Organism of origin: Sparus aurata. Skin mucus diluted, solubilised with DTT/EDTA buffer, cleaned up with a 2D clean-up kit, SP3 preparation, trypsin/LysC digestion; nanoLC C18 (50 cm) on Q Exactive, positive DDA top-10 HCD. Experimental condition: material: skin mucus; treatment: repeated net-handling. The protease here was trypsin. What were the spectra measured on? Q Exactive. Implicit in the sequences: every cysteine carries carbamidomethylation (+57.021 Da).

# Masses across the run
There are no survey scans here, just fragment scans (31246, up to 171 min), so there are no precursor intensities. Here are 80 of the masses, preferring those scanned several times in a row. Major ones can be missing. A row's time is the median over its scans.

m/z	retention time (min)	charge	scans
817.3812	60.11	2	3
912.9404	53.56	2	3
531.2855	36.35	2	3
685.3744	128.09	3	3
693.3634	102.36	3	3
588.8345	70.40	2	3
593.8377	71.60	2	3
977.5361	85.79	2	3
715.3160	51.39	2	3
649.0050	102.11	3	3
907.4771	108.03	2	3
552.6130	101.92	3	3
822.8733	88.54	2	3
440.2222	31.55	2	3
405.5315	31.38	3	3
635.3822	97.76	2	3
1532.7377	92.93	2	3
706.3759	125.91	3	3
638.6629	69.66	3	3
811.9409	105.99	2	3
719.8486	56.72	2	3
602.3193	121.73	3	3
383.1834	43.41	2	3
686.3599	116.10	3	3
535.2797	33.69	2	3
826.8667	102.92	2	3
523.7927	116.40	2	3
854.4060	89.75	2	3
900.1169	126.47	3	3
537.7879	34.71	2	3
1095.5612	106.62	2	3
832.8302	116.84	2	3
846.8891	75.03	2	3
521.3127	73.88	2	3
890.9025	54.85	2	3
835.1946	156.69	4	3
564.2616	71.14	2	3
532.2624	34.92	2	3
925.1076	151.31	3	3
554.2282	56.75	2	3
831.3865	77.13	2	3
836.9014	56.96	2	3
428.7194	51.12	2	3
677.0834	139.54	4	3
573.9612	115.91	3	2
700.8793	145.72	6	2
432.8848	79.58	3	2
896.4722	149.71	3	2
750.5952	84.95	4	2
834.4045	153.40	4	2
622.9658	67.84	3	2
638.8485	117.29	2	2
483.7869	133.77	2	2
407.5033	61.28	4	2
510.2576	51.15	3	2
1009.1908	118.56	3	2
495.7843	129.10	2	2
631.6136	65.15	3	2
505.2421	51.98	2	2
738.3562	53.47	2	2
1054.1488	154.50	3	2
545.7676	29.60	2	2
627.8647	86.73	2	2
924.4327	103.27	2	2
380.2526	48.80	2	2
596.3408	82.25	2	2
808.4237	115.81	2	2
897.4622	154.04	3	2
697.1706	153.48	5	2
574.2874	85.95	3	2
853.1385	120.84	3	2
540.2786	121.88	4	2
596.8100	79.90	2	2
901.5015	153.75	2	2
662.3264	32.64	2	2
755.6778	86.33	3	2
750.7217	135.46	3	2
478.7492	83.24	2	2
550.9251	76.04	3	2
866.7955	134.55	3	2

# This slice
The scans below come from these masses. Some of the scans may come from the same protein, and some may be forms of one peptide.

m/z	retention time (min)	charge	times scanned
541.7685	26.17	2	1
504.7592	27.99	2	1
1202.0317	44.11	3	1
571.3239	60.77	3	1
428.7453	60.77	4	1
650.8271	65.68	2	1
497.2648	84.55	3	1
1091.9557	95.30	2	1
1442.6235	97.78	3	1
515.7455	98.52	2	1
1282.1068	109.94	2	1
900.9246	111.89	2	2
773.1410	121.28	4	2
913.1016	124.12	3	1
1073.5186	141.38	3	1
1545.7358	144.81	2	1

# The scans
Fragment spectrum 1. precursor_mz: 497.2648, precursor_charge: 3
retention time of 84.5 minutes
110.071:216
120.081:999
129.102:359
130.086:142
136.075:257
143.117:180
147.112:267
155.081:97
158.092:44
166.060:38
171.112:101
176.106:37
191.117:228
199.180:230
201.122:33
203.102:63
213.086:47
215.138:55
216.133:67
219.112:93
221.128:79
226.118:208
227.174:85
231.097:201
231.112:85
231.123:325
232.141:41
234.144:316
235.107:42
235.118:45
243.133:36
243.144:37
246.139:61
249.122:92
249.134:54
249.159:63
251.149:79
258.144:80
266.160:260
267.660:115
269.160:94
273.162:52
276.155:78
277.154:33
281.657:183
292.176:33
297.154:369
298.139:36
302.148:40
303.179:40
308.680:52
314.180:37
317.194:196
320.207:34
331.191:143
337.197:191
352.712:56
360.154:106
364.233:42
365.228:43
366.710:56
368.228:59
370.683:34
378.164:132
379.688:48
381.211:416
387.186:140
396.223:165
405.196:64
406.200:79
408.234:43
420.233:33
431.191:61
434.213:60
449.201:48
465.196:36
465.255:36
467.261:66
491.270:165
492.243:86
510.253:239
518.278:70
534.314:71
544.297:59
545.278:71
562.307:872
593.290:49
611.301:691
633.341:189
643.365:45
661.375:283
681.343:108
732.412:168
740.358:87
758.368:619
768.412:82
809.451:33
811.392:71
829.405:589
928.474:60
Peak assignments: 110.071 immonium H | 120.081 immonium F | 129.102 y1-H2O | 130.086 y1-NH3 | 143.117 internal AV-CO | 147.112 y1 | 155.081 internal PG | 171.112 internal AV | 191.117 internal AF-CO | 203.102 internal TE-CO | 213.086 internal TE-H2O | 216.133 y2-H2O | 219.112 internal AF | 221.128 internal FT-CO | 226.118 internal PGA | 231.097 internal TE | 231.112 internal FT-H2O | 234.144 y2 | 235.107 internal FS | 235.118 internal HP | 246.139 b5²⁺ | 249.122 internal FT | 249.134 b2-NH3 | 266.160 b2 | 281.657 b6²⁺ | 297.154 internal PGAA | 331.191 b7²⁺ | 360.154 internal FTE-H2O | 366.710 b8²⁺ | 370.683 y6-H2O²⁺ | 378.164 internal FTE | 379.688 y6²⁺ | 381.211 y3 | 396.223 internal PGAAV | 406.200 y7-H2O²⁺ | 420.233 b4 | 449.201 internal AFTE | 465.196 internal TEFS | 467.261 internal PGAAVA | 491.270 b5 | 492.243 y4-H2O | 510.253 y4 | 534.314 a6 | 544.297 b6-H2O | 545.278 b6-NH3 | 562.307 b6 | 593.290 y5-H2O | 611.301 y5 | 643.365 b7-H2O | 661.375 b7 | 681.343 y13²⁺ | 732.412 b8 | 740.358 y6-H2O | 758.368 y6 | 811.392 y7-H2O | 829.405 y7 | 928.474 y8
Best match: KHPGAAVAFTEFSK, probability 99%

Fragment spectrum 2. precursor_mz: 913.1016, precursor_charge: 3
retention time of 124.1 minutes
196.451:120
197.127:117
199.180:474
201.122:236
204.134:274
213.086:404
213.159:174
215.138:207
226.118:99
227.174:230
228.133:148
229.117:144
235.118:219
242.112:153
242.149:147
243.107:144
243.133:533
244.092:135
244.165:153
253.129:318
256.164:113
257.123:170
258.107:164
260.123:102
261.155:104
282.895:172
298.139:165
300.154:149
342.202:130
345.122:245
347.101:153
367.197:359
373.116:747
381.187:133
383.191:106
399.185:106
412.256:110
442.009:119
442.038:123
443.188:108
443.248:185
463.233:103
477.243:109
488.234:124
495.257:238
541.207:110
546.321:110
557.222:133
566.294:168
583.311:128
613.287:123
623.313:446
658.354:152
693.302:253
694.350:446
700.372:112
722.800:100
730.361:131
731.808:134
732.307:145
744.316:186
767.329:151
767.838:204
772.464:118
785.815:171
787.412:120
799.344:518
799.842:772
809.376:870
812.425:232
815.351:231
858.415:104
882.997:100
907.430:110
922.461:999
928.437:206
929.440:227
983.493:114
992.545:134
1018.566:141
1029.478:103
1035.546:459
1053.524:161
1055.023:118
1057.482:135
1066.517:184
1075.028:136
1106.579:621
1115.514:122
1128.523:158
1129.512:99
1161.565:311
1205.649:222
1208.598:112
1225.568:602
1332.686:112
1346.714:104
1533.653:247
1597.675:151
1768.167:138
Peak assignments: -
Best match: no peptide assigned

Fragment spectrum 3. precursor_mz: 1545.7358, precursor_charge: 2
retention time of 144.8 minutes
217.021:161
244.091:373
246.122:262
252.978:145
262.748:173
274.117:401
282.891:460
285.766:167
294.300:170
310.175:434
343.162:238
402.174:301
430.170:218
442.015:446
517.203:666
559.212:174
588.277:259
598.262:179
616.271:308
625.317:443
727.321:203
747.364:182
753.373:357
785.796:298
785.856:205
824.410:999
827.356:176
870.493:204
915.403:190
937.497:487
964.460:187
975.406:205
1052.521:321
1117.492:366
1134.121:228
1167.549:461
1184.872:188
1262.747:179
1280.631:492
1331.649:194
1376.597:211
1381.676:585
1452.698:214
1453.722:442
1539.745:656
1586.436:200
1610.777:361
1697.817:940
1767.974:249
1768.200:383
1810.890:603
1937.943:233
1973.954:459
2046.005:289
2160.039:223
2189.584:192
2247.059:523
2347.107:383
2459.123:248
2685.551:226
Peak assignments: 244.091 internal QD | 246.122 a2 | 274.117 b2 | 310.175 y2 | 343.162 internal QDV | 402.174 b3 | 430.170 internal WQD | 517.203 b4 | 588.277 a5 | 598.262 b5-H2O | 616.271 b5 | 625.317 y5 | 753.373 y6 | 824.410 y7 | 827.356 b7-H2O | 937.497 y8 | 1052.521 y9 | 1117.492 b10 | 1167.549 y10 | 1280.631 y11 | 1376.597 b12-NH3 | 1381.676 y12 | 1452.698 y13 | 1539.745 y14 | 1610.777 y15 | 1697.817 y16 | 1810.890 y17 | 1973.954 y18 | 2347.107 y22
Best match: SWQDVQTSNAYLSASATLDDIAQSEVYK, probability 99%

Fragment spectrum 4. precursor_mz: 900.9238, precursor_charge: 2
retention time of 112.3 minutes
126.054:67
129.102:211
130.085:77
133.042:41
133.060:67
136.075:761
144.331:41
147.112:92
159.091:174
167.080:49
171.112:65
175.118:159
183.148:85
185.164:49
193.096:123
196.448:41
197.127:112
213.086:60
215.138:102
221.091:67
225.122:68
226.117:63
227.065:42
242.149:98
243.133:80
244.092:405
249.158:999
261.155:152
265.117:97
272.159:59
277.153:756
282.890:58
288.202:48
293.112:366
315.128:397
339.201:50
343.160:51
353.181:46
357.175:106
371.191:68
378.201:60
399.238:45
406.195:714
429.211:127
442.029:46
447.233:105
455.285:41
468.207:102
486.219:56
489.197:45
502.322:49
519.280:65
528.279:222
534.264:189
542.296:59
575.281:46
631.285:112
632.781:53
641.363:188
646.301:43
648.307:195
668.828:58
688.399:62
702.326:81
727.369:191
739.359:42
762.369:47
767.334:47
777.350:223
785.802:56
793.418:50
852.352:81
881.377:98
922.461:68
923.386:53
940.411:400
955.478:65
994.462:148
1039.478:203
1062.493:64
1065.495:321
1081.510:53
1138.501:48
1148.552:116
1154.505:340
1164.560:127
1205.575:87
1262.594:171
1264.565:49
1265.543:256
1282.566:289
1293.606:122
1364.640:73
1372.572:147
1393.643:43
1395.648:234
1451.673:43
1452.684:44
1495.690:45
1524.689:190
Peak assignments: 129.102 y1-H2O | 130.085 y1-NH3 | 136.075 immonium Y | 147.112 y1 | 159.091 immonium W | 215.138 internal EI-CO | 225.122 internal EI-H2O | 242.149 internal IQ | 243.133 internal EI | 244.092 internal QD | 249.158 a2 | 261.155 y2 | 265.117 internal YE-CO | 277.153 b2 | 293.112 internal YE | 343.160 internal QDV | 353.181 internal EIQ-H2O | 357.175 internal IQD | 371.191 internal EIQ | 378.201 a3 | 406.195 b3 | 447.233 y3 | 486.219 internal EIQD | 519.280 b4 | 534.264 y4 | 631.285 y5-NH3 | 632.781 y10-H2O²⁺ | 648.307 y5 | 762.369 b6 | 777.350 y6 | 923.386 y7-NH3 | 940.411 y7 | 1039.478 y8 | 1154.505 y9 | 1264.565 y10-H2O | 1265.543 y10-NH3 | 1282.566 y10 | 1395.648 y11 | 1524.689 y12
Best match: IYEIQDVYENSWNK, probability 99%

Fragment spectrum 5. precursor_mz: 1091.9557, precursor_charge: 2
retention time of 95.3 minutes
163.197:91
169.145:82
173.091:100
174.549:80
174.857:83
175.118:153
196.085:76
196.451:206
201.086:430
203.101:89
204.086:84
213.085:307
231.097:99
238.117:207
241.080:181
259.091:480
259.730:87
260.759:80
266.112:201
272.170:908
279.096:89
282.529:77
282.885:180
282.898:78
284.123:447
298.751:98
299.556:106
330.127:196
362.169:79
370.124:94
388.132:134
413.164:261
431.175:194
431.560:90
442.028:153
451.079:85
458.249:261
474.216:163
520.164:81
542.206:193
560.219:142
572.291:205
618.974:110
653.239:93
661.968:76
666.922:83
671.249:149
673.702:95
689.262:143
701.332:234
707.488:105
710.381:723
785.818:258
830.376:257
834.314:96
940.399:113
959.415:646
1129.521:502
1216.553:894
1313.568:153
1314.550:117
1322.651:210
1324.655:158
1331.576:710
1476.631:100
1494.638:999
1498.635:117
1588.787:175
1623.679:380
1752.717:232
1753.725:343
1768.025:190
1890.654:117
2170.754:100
Peak assignments: 173.091 internal TA | 175.118 y1 | 201.086 internal AE | 203.101 a2 | 213.085 b2-H2O | 231.097 b2 | 241.080 internal EE-H2O | 259.091 internal EE | 272.170 y2 | 279.096 internal YD | 284.123 b3-H2O | 330.127 internal AEE | 370.124 internal EEE-H2O | 388.132 internal EEE | 413.164 b4-H2O | 431.175 b4 | 458.249 y3 | 542.206 b5-H2O | 560.219 b5 | 572.291 y4 | 671.249 b6-H2O | 689.262 b6 | 701.332 y5 | 830.376 y6 | 834.314 b7-H2O | 959.415 y7 | 1129.521 y9 | 1216.553 y10 | 1313.568 y11-H2O | 1314.550 y11-NH3 | 1331.576 y11 | 1476.631 y12-H2O | 1494.638 y12 | 1623.679 y13 | 1752.717 y14 | 1753.725 y14 M+1
Best match: ETAEEEYDSGIEEENWPR, probability 99%

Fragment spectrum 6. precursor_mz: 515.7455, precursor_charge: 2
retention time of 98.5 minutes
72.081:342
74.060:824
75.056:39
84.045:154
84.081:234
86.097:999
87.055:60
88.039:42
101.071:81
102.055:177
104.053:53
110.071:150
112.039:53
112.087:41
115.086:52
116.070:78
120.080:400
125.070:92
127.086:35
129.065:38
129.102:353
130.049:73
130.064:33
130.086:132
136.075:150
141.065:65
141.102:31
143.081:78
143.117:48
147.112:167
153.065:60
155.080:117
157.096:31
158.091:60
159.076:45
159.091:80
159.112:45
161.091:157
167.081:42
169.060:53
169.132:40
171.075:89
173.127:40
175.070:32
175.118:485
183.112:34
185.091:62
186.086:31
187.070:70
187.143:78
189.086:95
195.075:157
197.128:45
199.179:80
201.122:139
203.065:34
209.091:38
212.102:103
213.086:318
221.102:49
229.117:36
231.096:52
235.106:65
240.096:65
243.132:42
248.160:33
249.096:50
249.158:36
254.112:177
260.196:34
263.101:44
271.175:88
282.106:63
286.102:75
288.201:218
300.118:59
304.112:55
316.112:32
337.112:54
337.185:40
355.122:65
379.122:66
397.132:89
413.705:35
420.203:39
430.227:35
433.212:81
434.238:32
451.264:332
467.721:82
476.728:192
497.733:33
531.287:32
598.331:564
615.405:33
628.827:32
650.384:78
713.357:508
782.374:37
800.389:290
Peak assignments: 74.060 immonium T | 86.097 immonium L/I | 88.039 immonium D | 102.055 a1 | 112.087 immonium R-NH3 | 120.080 immonium F | 130.049 b1 | 136.075 immonium Y | 158.091 y1-NH3 | 161.091 internal TS-CO | 171.075 internal TS-H2O | 175.070 internal SD-CO | 175.118 y1 | 189.086 internal TS | 203.065 internal SD | 213.086 b2-H2O | 231.096 b2 | 235.106 internal DF-CO | 263.101 internal DF | 271.175 y2-NH3 | 286.102 internal TSD-H2O | 288.201 y2 | 300.118 b3-H2O | 304.112 internal TSD | 434.238 y3-NH3 | 451.264 y3 | 598.331 y4 | 713.357 y5 | 782.374 y6-H2O | 800.389 y6
Best match: [Acetyl]-STSDFYLR, probability 99%

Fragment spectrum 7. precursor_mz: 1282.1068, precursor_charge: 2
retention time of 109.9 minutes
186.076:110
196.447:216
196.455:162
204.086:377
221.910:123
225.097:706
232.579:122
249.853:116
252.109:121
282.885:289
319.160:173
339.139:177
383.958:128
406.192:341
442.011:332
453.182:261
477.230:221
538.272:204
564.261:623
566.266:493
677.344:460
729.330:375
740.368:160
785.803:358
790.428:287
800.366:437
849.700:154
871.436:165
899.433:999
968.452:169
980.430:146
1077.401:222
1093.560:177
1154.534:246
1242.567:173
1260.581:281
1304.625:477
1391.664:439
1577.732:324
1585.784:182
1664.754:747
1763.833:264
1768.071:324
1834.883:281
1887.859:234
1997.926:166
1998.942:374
Peak assignments: 225.097 b2 | 252.109 internal HN | 319.160 y3 | 339.139 b3 | 406.192 y4 | 453.182 b5 | 477.230 y5 | 538.272 a6 | 564.261 y6 | 566.266 b6 | 677.344 y7 | 729.330 b7 | 790.428 y8 | 800.366 b8 | 871.436 a9 | 899.433 b9 | 968.452 b10-H2O | 1154.534 b11-H2O | 1304.625 y13 | 1391.664 y14 | 1577.732 y15 | 1664.754 y16 | 1763.833 y17 | 1834.883 y18 | 1997.926 y19 | 1998.942 y19 M+1
Best match: SHNGGIYAVSWSPDSSQLISASGDK, probability 99%

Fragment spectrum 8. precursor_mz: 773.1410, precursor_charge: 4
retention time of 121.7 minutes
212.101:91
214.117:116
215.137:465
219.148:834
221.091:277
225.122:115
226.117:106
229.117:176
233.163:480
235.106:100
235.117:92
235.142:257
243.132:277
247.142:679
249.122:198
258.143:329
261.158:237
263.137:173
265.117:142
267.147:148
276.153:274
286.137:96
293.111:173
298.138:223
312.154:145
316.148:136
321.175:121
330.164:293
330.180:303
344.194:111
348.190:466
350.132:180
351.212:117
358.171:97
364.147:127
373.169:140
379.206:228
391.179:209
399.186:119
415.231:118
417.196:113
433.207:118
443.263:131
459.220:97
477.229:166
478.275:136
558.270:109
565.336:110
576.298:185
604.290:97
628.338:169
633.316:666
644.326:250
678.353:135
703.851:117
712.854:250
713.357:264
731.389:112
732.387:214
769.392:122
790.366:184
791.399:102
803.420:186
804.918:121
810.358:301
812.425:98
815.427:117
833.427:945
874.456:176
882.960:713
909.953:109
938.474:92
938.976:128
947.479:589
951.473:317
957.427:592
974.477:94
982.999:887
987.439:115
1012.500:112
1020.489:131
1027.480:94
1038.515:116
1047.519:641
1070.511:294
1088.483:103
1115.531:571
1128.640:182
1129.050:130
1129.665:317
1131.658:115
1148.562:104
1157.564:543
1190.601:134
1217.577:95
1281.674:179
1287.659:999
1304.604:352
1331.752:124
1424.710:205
Peak assignments: 212.101 internal PGG | 214.117 internal VGG | 215.137 internal TL | 219.148 a2 | 221.091 internal GY | 229.117 internal LD | 235.117 internal HP | 247.142 b2 | 249.122 internal FT | 258.143 y2-H2O | 265.117 internal YE-CO | 276.153 y2 | 286.137 internal EVG | 293.111 internal YE | 298.138 internal LDS-H2O | 312.154 internal TLD-H2O | 316.148 internal LDS | 330.164 internal TLD | 330.180 b3-H2O | 348.190 b3 | 350.132 internal GYE | 358.171 internal GGKD | 364.147 internal YEA | 373.169 y3-H2O | 379.206 internal GAIH | 391.179 y3 | 417.196 internal TLDS | 443.263 b4-H2O | 477.229 internal FTLD | 576.298 b5 | 633.316 y6 | 644.326 y14²⁺ | 703.851 y15-H2O²⁺ | 712.854 y15²⁺ | 713.357 y15²⁺ M+1 | 732.387 y7 | 769.392 y16²⁺ | 803.420 y8 | 804.918 y17²⁺ | 815.427 b8-H2O | 833.427 b8 | 874.456 y9 | 882.960 y19²⁺ | 938.474 y20-H2O²⁺ | 938.976 y20-H2O²⁺ M+1 | 947.479 y20²⁺ | 974.477 y21-NH3²⁺ | 982.999 y21²⁺ | 1038.515 y22-H2O²⁺ | 1047.519 y22²⁺ | 1129.050 y23²⁺ | 1148.562 y24-H2O²⁺ | 1157.564 y24²⁺ | 1190.601 y13
Best match: VFTLDSLGYEAEVGAIHPGGTTAAVGGKDEK, probability 99%

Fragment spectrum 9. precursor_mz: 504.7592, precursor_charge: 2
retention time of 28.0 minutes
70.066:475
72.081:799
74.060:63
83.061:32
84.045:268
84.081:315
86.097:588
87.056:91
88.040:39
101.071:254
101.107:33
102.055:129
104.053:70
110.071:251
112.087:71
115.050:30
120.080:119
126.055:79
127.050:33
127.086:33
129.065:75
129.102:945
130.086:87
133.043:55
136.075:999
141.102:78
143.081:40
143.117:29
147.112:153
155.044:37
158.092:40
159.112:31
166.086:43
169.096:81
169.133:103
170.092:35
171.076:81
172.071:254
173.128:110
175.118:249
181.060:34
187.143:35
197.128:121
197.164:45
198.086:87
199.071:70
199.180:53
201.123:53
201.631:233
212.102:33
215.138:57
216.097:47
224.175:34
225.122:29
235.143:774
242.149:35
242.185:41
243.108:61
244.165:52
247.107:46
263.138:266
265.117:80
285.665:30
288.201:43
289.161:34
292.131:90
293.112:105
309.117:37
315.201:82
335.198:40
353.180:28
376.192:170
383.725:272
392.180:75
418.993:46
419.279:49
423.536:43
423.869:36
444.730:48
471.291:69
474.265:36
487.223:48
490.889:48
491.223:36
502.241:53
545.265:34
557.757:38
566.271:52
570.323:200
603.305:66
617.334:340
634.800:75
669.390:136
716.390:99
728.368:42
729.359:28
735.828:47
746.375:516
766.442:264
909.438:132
Peak assignments: 72.081 immonium V | 84.045 immonium E-H2O | 86.097 immonium L/I | 87.056 immonium N | 101.071 immonium Q | 102.055 immonium E | 112.087 immonium R-NH3 | 136.075 immonium Y | 158.092 y1-NH3 | 175.118 y1 | 235.143 a2 | 263.138 b2 | 289.161 y2 | 376.192 y3 | 392.180 b3 | 487.223 y4-NH3 | 617.334 y5 | 728.368 y6-H2O | 746.375 y6 | 909.438 y7
Best match: VYELQSNR, probability 99%

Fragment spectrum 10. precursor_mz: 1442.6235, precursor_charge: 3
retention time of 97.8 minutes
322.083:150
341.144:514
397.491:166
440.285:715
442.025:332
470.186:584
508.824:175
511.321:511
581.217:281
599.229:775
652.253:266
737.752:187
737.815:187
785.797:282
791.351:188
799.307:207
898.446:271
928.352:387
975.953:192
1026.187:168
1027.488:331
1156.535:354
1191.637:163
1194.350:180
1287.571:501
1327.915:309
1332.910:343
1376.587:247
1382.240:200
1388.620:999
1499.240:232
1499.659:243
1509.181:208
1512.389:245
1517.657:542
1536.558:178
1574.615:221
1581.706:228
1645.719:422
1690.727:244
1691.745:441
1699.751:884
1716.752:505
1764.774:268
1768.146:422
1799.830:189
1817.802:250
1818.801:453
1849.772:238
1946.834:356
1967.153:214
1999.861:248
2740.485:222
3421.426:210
Peak assignments: 341.144 internal EPN | 440.285 y4 | 470.186 internal EPNE | 511.321 y5 | 599.229 internal PNEEE | 652.253 b6-H2O | 799.307 b7 | 898.446 y8 | 928.352 b8 | 1027.488 y9 | 1156.535 y10 | 1287.571 y11 | 1332.910 y37³⁺ | 1388.620 y12 | 1499.659 y13-H2O | 1517.657 y13 | 1645.719 y14 | 1699.751 y32²⁺ | 1716.752 y15 | 1817.802 y16 | 1818.801 y16 M+1 | 1849.772 b18 | 1946.834 y17
Best match: EAEPNEEEPGGGDRGPEVQATTEETAQETMEEEEEAPVPK, probability 90%

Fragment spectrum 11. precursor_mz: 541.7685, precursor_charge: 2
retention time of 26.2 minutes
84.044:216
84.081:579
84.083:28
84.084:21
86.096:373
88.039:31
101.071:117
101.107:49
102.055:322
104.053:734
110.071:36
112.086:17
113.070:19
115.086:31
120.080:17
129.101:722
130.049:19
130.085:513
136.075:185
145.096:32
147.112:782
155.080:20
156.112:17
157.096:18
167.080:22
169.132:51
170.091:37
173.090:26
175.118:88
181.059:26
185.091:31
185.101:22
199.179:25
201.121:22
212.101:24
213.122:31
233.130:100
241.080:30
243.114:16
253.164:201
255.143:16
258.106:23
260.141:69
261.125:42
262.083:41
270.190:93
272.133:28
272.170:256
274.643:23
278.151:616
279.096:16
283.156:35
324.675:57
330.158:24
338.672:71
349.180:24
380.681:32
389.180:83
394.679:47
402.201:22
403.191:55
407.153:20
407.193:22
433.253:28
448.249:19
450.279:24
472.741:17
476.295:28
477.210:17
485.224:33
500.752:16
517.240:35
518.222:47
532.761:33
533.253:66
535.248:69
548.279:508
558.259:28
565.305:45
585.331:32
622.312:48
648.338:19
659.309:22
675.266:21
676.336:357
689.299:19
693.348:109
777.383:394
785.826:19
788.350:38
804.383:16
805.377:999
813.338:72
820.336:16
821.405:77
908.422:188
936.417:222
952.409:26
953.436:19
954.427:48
Peak assignments: 84.044 immonium E-H2O | 84.081 immonium K-NH3 | 86.096 immonium L/I | 88.039 immonium D | 101.071 immonium Q | 101.107 immonium K | 102.055 immonium E | 104.053 immonium M | 112.086 immonium R-NH3 | 129.101 y1-H2O | 130.085 y1-NH3 | 136.075 immonium Y | 147.112 y1 | 253.164 b2-NH3 | 258.106 internal QE | 260.141 y2-H2O | 261.125 y2-NH3 | 270.190 b2 | 274.643 b4²⁺ | 278.151 y2 | 279.096 internal YD | 330.158 b5-NH3²⁺ | 338.672 b5²⁺ | 389.180 y3-H2O | 394.679 b6-NH3²⁺ | 403.191 b6²⁺ | 407.153 internal YDQ | 407.193 y3 | 433.253 b3 | 485.224 y7²⁺ | 517.240 y4-H2O | 518.222 y4-NH3 | 532.761 precursor-H2O²⁺ | 533.253 precursor-NH3²⁺ | 535.248 y4 | 548.279 b4 | 648.338 a5 | 659.309 b5-NH3 | 676.336 b5 | 777.383 a6 | 788.350 b6-NH3 | 805.377 b6 | 813.338 y6 | 908.422 a7 | 936.417 b7 | 952.409 y7-NH3
Best match: IRYDQEMK, probability 99%

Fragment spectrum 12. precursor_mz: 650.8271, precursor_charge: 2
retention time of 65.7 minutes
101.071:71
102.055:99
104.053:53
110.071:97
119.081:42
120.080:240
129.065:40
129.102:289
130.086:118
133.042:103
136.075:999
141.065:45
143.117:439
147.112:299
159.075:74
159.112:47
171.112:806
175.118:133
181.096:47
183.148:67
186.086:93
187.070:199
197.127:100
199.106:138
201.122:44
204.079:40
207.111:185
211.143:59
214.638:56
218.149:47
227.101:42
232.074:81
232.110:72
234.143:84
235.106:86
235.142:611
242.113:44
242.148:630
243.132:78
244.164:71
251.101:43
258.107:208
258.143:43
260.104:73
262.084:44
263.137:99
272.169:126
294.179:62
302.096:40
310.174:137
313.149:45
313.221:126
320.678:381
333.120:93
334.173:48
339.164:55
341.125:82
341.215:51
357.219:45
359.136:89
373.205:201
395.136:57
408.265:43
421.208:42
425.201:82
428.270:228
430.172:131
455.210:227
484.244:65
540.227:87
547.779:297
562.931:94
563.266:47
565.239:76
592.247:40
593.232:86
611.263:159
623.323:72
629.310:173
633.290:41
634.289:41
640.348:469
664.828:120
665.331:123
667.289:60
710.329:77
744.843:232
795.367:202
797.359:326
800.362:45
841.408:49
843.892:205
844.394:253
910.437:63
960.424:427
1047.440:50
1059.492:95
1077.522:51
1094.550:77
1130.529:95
Peak assignments: 129.102 y1-H2O | 130.086 y1-NH3 | 136.075 immonium Y | 143.117 a2 | 147.112 y1 | 171.112 b2 | 242.148 b3 | 258.143 internal SVA | 302.096 internal ADD | 310.174 y2 | 313.221 a4 | 334.173 internal AVY | 341.215 b4 | 421.208 internal AVYS | 425.201 y3 | 540.227 y4 | 611.263 y5 | 710.329 y6 | 797.359 y7 | 960.424 y8 | 1059.492 y9 | 1130.529 y10
Best match: VAAVYSVADDYK, probability 99%

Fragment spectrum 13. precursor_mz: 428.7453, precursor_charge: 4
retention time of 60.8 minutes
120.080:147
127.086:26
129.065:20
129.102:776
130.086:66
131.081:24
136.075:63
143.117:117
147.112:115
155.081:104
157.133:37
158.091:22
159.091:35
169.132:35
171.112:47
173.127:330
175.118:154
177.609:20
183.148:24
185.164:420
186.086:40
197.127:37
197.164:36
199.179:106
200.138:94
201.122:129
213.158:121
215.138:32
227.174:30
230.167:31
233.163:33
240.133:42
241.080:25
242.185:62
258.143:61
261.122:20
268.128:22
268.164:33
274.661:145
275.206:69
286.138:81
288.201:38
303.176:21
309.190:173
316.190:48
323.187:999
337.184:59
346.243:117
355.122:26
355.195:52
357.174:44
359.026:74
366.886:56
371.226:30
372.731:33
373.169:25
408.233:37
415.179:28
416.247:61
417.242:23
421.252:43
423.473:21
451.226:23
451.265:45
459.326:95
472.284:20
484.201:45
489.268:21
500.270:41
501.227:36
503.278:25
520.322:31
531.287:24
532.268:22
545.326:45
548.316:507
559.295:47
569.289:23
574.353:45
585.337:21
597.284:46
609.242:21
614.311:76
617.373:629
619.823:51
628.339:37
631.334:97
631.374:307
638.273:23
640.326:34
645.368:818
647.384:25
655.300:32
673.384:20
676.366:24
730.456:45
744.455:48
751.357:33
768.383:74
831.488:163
Peak assignments: 129.102 y1-H2O | 130.086 y1-NH3 | 147.112 y1 | 230.167 y4²⁺ | 242.185 b2 | 275.206 y2 | 316.190 y6²⁺ | 346.243 y3 | 366.886 y11³⁺ | 371.226 b3 | 372.731 y7²⁺ | 416.247 y8²⁺ | 459.326 y4 | 500.270 b4 | 574.353 y5 | 597.284 b5-NH3 | 614.311 b5 | 631.374 y6 | 744.455 y7 | 751.357 b7-NH3 | 768.383 b7 | 831.488 y8
Best match: IKEENPGISIGDIAKK, probability 99%

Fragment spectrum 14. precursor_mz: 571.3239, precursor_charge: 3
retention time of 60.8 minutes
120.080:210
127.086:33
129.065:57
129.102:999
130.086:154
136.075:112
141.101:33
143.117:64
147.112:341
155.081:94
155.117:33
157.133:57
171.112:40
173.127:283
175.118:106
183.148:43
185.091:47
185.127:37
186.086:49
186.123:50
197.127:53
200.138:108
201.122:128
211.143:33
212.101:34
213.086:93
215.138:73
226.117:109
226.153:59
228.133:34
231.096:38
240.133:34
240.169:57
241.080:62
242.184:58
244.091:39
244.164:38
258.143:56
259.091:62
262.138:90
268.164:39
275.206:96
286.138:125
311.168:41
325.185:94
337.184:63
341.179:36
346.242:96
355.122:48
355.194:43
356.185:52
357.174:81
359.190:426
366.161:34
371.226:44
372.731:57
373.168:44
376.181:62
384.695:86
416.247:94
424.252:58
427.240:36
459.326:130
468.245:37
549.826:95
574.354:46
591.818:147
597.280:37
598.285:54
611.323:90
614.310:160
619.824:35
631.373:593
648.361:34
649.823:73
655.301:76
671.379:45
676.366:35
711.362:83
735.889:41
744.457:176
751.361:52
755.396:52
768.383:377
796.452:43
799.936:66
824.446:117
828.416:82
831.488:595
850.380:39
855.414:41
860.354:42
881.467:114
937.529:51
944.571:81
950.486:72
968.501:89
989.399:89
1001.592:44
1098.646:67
Same neutral mass as scan 13, at another charge and at about the same time. The peaks in common include scan 13's y3, y4, y5, y6, y7, y7²⁺, y8 and y8²⁺.
Peak assignments: 127.086 internal PG-CO | 129.102 y1-H2O | 130.086 y1-NH3 | 143.117 internal GI-CO | 147.112 y1 | 155.081 internal PG | 157.133 internal IA-CO | 171.112 internal GI | 173.127 internal IS-CO | 185.127 internal IA | 200.138 internal AK | 201.122 internal IS | 212.101 internal NP | 231.096 internal EE-CO | 240.133 internal KE-H2O | 241.080 internal EE-H2O | 242.184 b2 | 244.091 internal EN | 258.143 internal KE | 259.091 internal EE | 268.164 internal PGI | 275.206 y2 | 286.138 internal IGD | 346.242 y3 | 355.194 internal PGIS | 356.185 b6²⁺ | 357.174 internal GDIA | 371.226 b3 | 372.731 y7²⁺ | 373.168 internal SIGD | 376.181 b7-NH3²⁺ | 384.695 b7²⁺ | 416.247 y8²⁺ | 459.326 y4 | 549.826 y11²⁺ | 574.354 y5 | 597.280 b5-NH3 | 614.310 b5 | 631.373 y6 | 711.362 b6 | 735.889 y14²⁺ | 744.457 y7 | 751.361 b7-NH3 | 768.383 b7 | 799.936 y15²⁺ | 831.488 y8 | 881.467 b8 | 944.571 y9 | 950.486 b9-H2O | 968.501 b9 | 1001.592 y10 | 1098.646 y11
Best match: IKEENPGISIGDIAKK, probability 99%

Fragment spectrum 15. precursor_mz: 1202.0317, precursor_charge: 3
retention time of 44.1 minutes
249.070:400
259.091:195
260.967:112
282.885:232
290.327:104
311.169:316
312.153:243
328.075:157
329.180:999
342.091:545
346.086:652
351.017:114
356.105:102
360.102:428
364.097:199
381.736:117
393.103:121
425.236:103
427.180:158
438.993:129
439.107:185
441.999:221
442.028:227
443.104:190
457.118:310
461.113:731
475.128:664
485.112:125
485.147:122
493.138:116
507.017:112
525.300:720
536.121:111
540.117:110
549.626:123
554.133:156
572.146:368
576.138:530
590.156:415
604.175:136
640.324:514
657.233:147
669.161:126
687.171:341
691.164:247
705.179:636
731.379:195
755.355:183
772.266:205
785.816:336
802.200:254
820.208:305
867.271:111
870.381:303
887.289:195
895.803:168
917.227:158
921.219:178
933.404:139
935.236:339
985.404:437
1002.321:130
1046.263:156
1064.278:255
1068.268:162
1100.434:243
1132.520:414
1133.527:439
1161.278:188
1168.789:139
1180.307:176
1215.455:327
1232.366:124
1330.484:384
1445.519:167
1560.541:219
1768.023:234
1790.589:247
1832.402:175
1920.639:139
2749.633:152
Peak assignments: 249.070 y2 | 259.091 internal EE | 311.169 b3-H2O | 312.153 b3-NH3 | 329.180 b3 | 342.091 internal DDE-H2O | 346.086 y3-H2O | 360.102 internal DDE | 364.097 y3 | 427.180 b8-NH3²⁺ | 461.113 internal DDDD | 475.128 y4-H2O | 493.138 y4 | 525.300 b5 | 590.156 y5-H2O | 640.324 b6 | 657.233 b12-NH3²⁺ | 705.179 y6-H2O | 755.355 b7 | 772.266 b14-NH3²⁺ | 820.208 y7-H2O | 870.381 b8 | 887.289 b16-NH3²⁺ | 895.803 b16²⁺ | 935.236 y8-H2O | 985.404 b9 | 1068.268 y9 | 1100.434 b10 | 1215.455 b11 | 1330.484 b12 | 1445.519 b13 | 1560.541 b14 | 1790.589 b16
Best match: KAEPVDDDDDDDDDDDEEEDDEDDDDDEDDD, probability 99%

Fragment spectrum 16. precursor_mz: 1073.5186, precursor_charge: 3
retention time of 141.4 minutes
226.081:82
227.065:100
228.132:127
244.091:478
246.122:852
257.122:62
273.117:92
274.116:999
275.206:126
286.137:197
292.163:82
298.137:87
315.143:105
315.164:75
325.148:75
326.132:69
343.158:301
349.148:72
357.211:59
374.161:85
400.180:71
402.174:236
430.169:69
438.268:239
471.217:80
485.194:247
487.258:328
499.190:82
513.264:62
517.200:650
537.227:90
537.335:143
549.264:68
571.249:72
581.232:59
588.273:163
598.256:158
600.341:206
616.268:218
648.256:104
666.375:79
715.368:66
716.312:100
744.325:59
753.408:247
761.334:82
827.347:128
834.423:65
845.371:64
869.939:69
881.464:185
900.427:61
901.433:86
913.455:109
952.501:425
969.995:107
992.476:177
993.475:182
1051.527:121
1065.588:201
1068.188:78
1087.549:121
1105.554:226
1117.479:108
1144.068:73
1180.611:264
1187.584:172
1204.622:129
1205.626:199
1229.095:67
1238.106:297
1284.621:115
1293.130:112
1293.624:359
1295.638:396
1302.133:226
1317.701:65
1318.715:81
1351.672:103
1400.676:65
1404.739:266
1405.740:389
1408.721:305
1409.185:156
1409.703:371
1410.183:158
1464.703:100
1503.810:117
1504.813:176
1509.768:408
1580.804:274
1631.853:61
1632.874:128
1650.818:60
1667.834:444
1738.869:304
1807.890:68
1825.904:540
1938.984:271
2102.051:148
Compared with scan 3, the neutral mass is about 128.08 Da heavier. Shared peaks include scan 3's b2, b3, b4, b5 and b10. Moved by the same mass: that scan's y5 to 753.408 (y6 here), y6 to 881.464 (y7 here), y7 to 952.501 (y8 here), y8 to 1065.588 (y9 here), y9 to 1180.611 (y10 here).
Peak assignments: 228.132 internal VQ | 244.091 internal QD | 246.122 a2 | 273.117 internal SNA | 274.116 b2 | 275.206 y2 | 292.163 internal YK | 315.143 internal WQ | 343.158 internal QDV | 349.148 internal NAY | 374.161 internal TSNA | 402.174 b3 | 430.169 internal WQD | 438.268 y3 | 471.217 internal QDVQ | 499.190 b4-H2O | 517.200 b4 | 537.335 y4 | 588.273 a5 | 598.256 b5-H2O | 616.268 b5 | 666.375 y5 | 744.325 b6 | 753.408 y6 | 834.423 y15²⁺ | 845.371 b7 | 869.939 y16²⁺ | 881.464 y7 | 913.455 y17²⁺ | 952.501 y8 | 969.995 y18²⁺ | 1051.527 y19²⁺ | 1065.588 y9 | 1117.479 b10 | 1144.068 y21²⁺ | 1180.611 y10 | 1187.584 y22²⁺ | 1229.095 y23-H2O²⁺ | 1238.106 y23²⁺ | 1293.130 y24-H2O²⁺ | 1293.624 y24-NH3²⁺ | 1295.638 y11 | 1302.133 y24²⁺ | 1351.672 y25²⁺ | 1400.676 y26-NH3²⁺ | 1408.721 y12 | 1409.185 y26²⁺ | 1464.703 y27-NH3²⁺ | 1509.768 y13 | 1580.804 y14 | 1650.818 y15-NH3 | 1667.834 y15 | 1738.869 y16 | 1807.890 y17-H2O | 1825.904 y17 | 1938.984 y18 | 2102.051 y19
Best match: SWQDVQTSNAYLSASATLDDIAQSEVYKK, probability 99%
Probable second peptide in the scan: GIDVQQVSLVINYDLPTNR (2+), giving 286.137 b3 | 487.258 y4 | 513.264 b5 | 600.341 y5 | 715.368 y6 | 992.476 y8 | 1105.554 y9 | 1204.622 y10 | 1317.701 y11 | 1404.739 y12 | 1503.810 y13 | 1631.853 y14

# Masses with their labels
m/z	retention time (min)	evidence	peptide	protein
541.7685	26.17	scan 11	IRYDQEMK	HMGB2
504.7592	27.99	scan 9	VYELQSNR	EIF3L
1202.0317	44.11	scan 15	KAEPVDDDDDDDDDDDEEEDDEDDDDDEDDD	HMGB2
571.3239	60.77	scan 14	IKEENPGISIGDIAKK	HMGB2
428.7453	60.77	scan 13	IKEENPGISIGDIAKK	HMGB2
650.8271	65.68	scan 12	VAAVYSVADDYK	WDR1
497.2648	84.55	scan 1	KHPGAAVAFTEFSK	HMGB2
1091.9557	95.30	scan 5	ETAEEEYDSGIEEENWPR	CLPX
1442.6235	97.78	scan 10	EAEPNEEEPGGGDRGPEVQATTEETAQETMEEEEEAPVPK	gspt1l
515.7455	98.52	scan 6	[Acetyl]-STSDFYLR	MAGOHB
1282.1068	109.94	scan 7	SHNGGIYAVSWSPDSSQLISASGDK	WDR1
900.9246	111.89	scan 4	IYEIQDVYENSWNK	EIF3L
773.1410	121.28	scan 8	VFTLDSLGYEAEVGAIHPGGTTAAVGGKDEK	WDR1
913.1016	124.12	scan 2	unknown	-
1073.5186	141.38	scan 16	SWQDVQTSNAYLSASATLDDIAQSEVYKK	TPD52L2
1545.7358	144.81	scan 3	SWQDVQTSNAYLSASATLDDIAQSEVYK	TPD52L2

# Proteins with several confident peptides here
- Scans 1, 11, 13, 14 and 15: 4 peptides of High mobility group protein B2 (HMGB2, A0A671UQI4). These scans cover residues 29-42, 68-75, 113-128 and 186-216 of its 216 residues.
- Scans 3 and 16: 2 peptides of Tpd52 like 2b (TPD52L2, A0A671Z1E7). These scans cover residues 100-128 of its 227 residues.
- Scans 4 and 9: 2 peptides of Eukaryotic translation initiation factor 3 subunit L (EIF3L, A0A671XI04). These scans cover residues 67-74 and 84-97 of its 536 residues.
- Scans 7, 8 and 12: 3 peptides of WD repeat domain 1 (WDR1, A0A671UFW9). These scans cover residues 231-255, 438-468 and 512-523 of its 602 residues.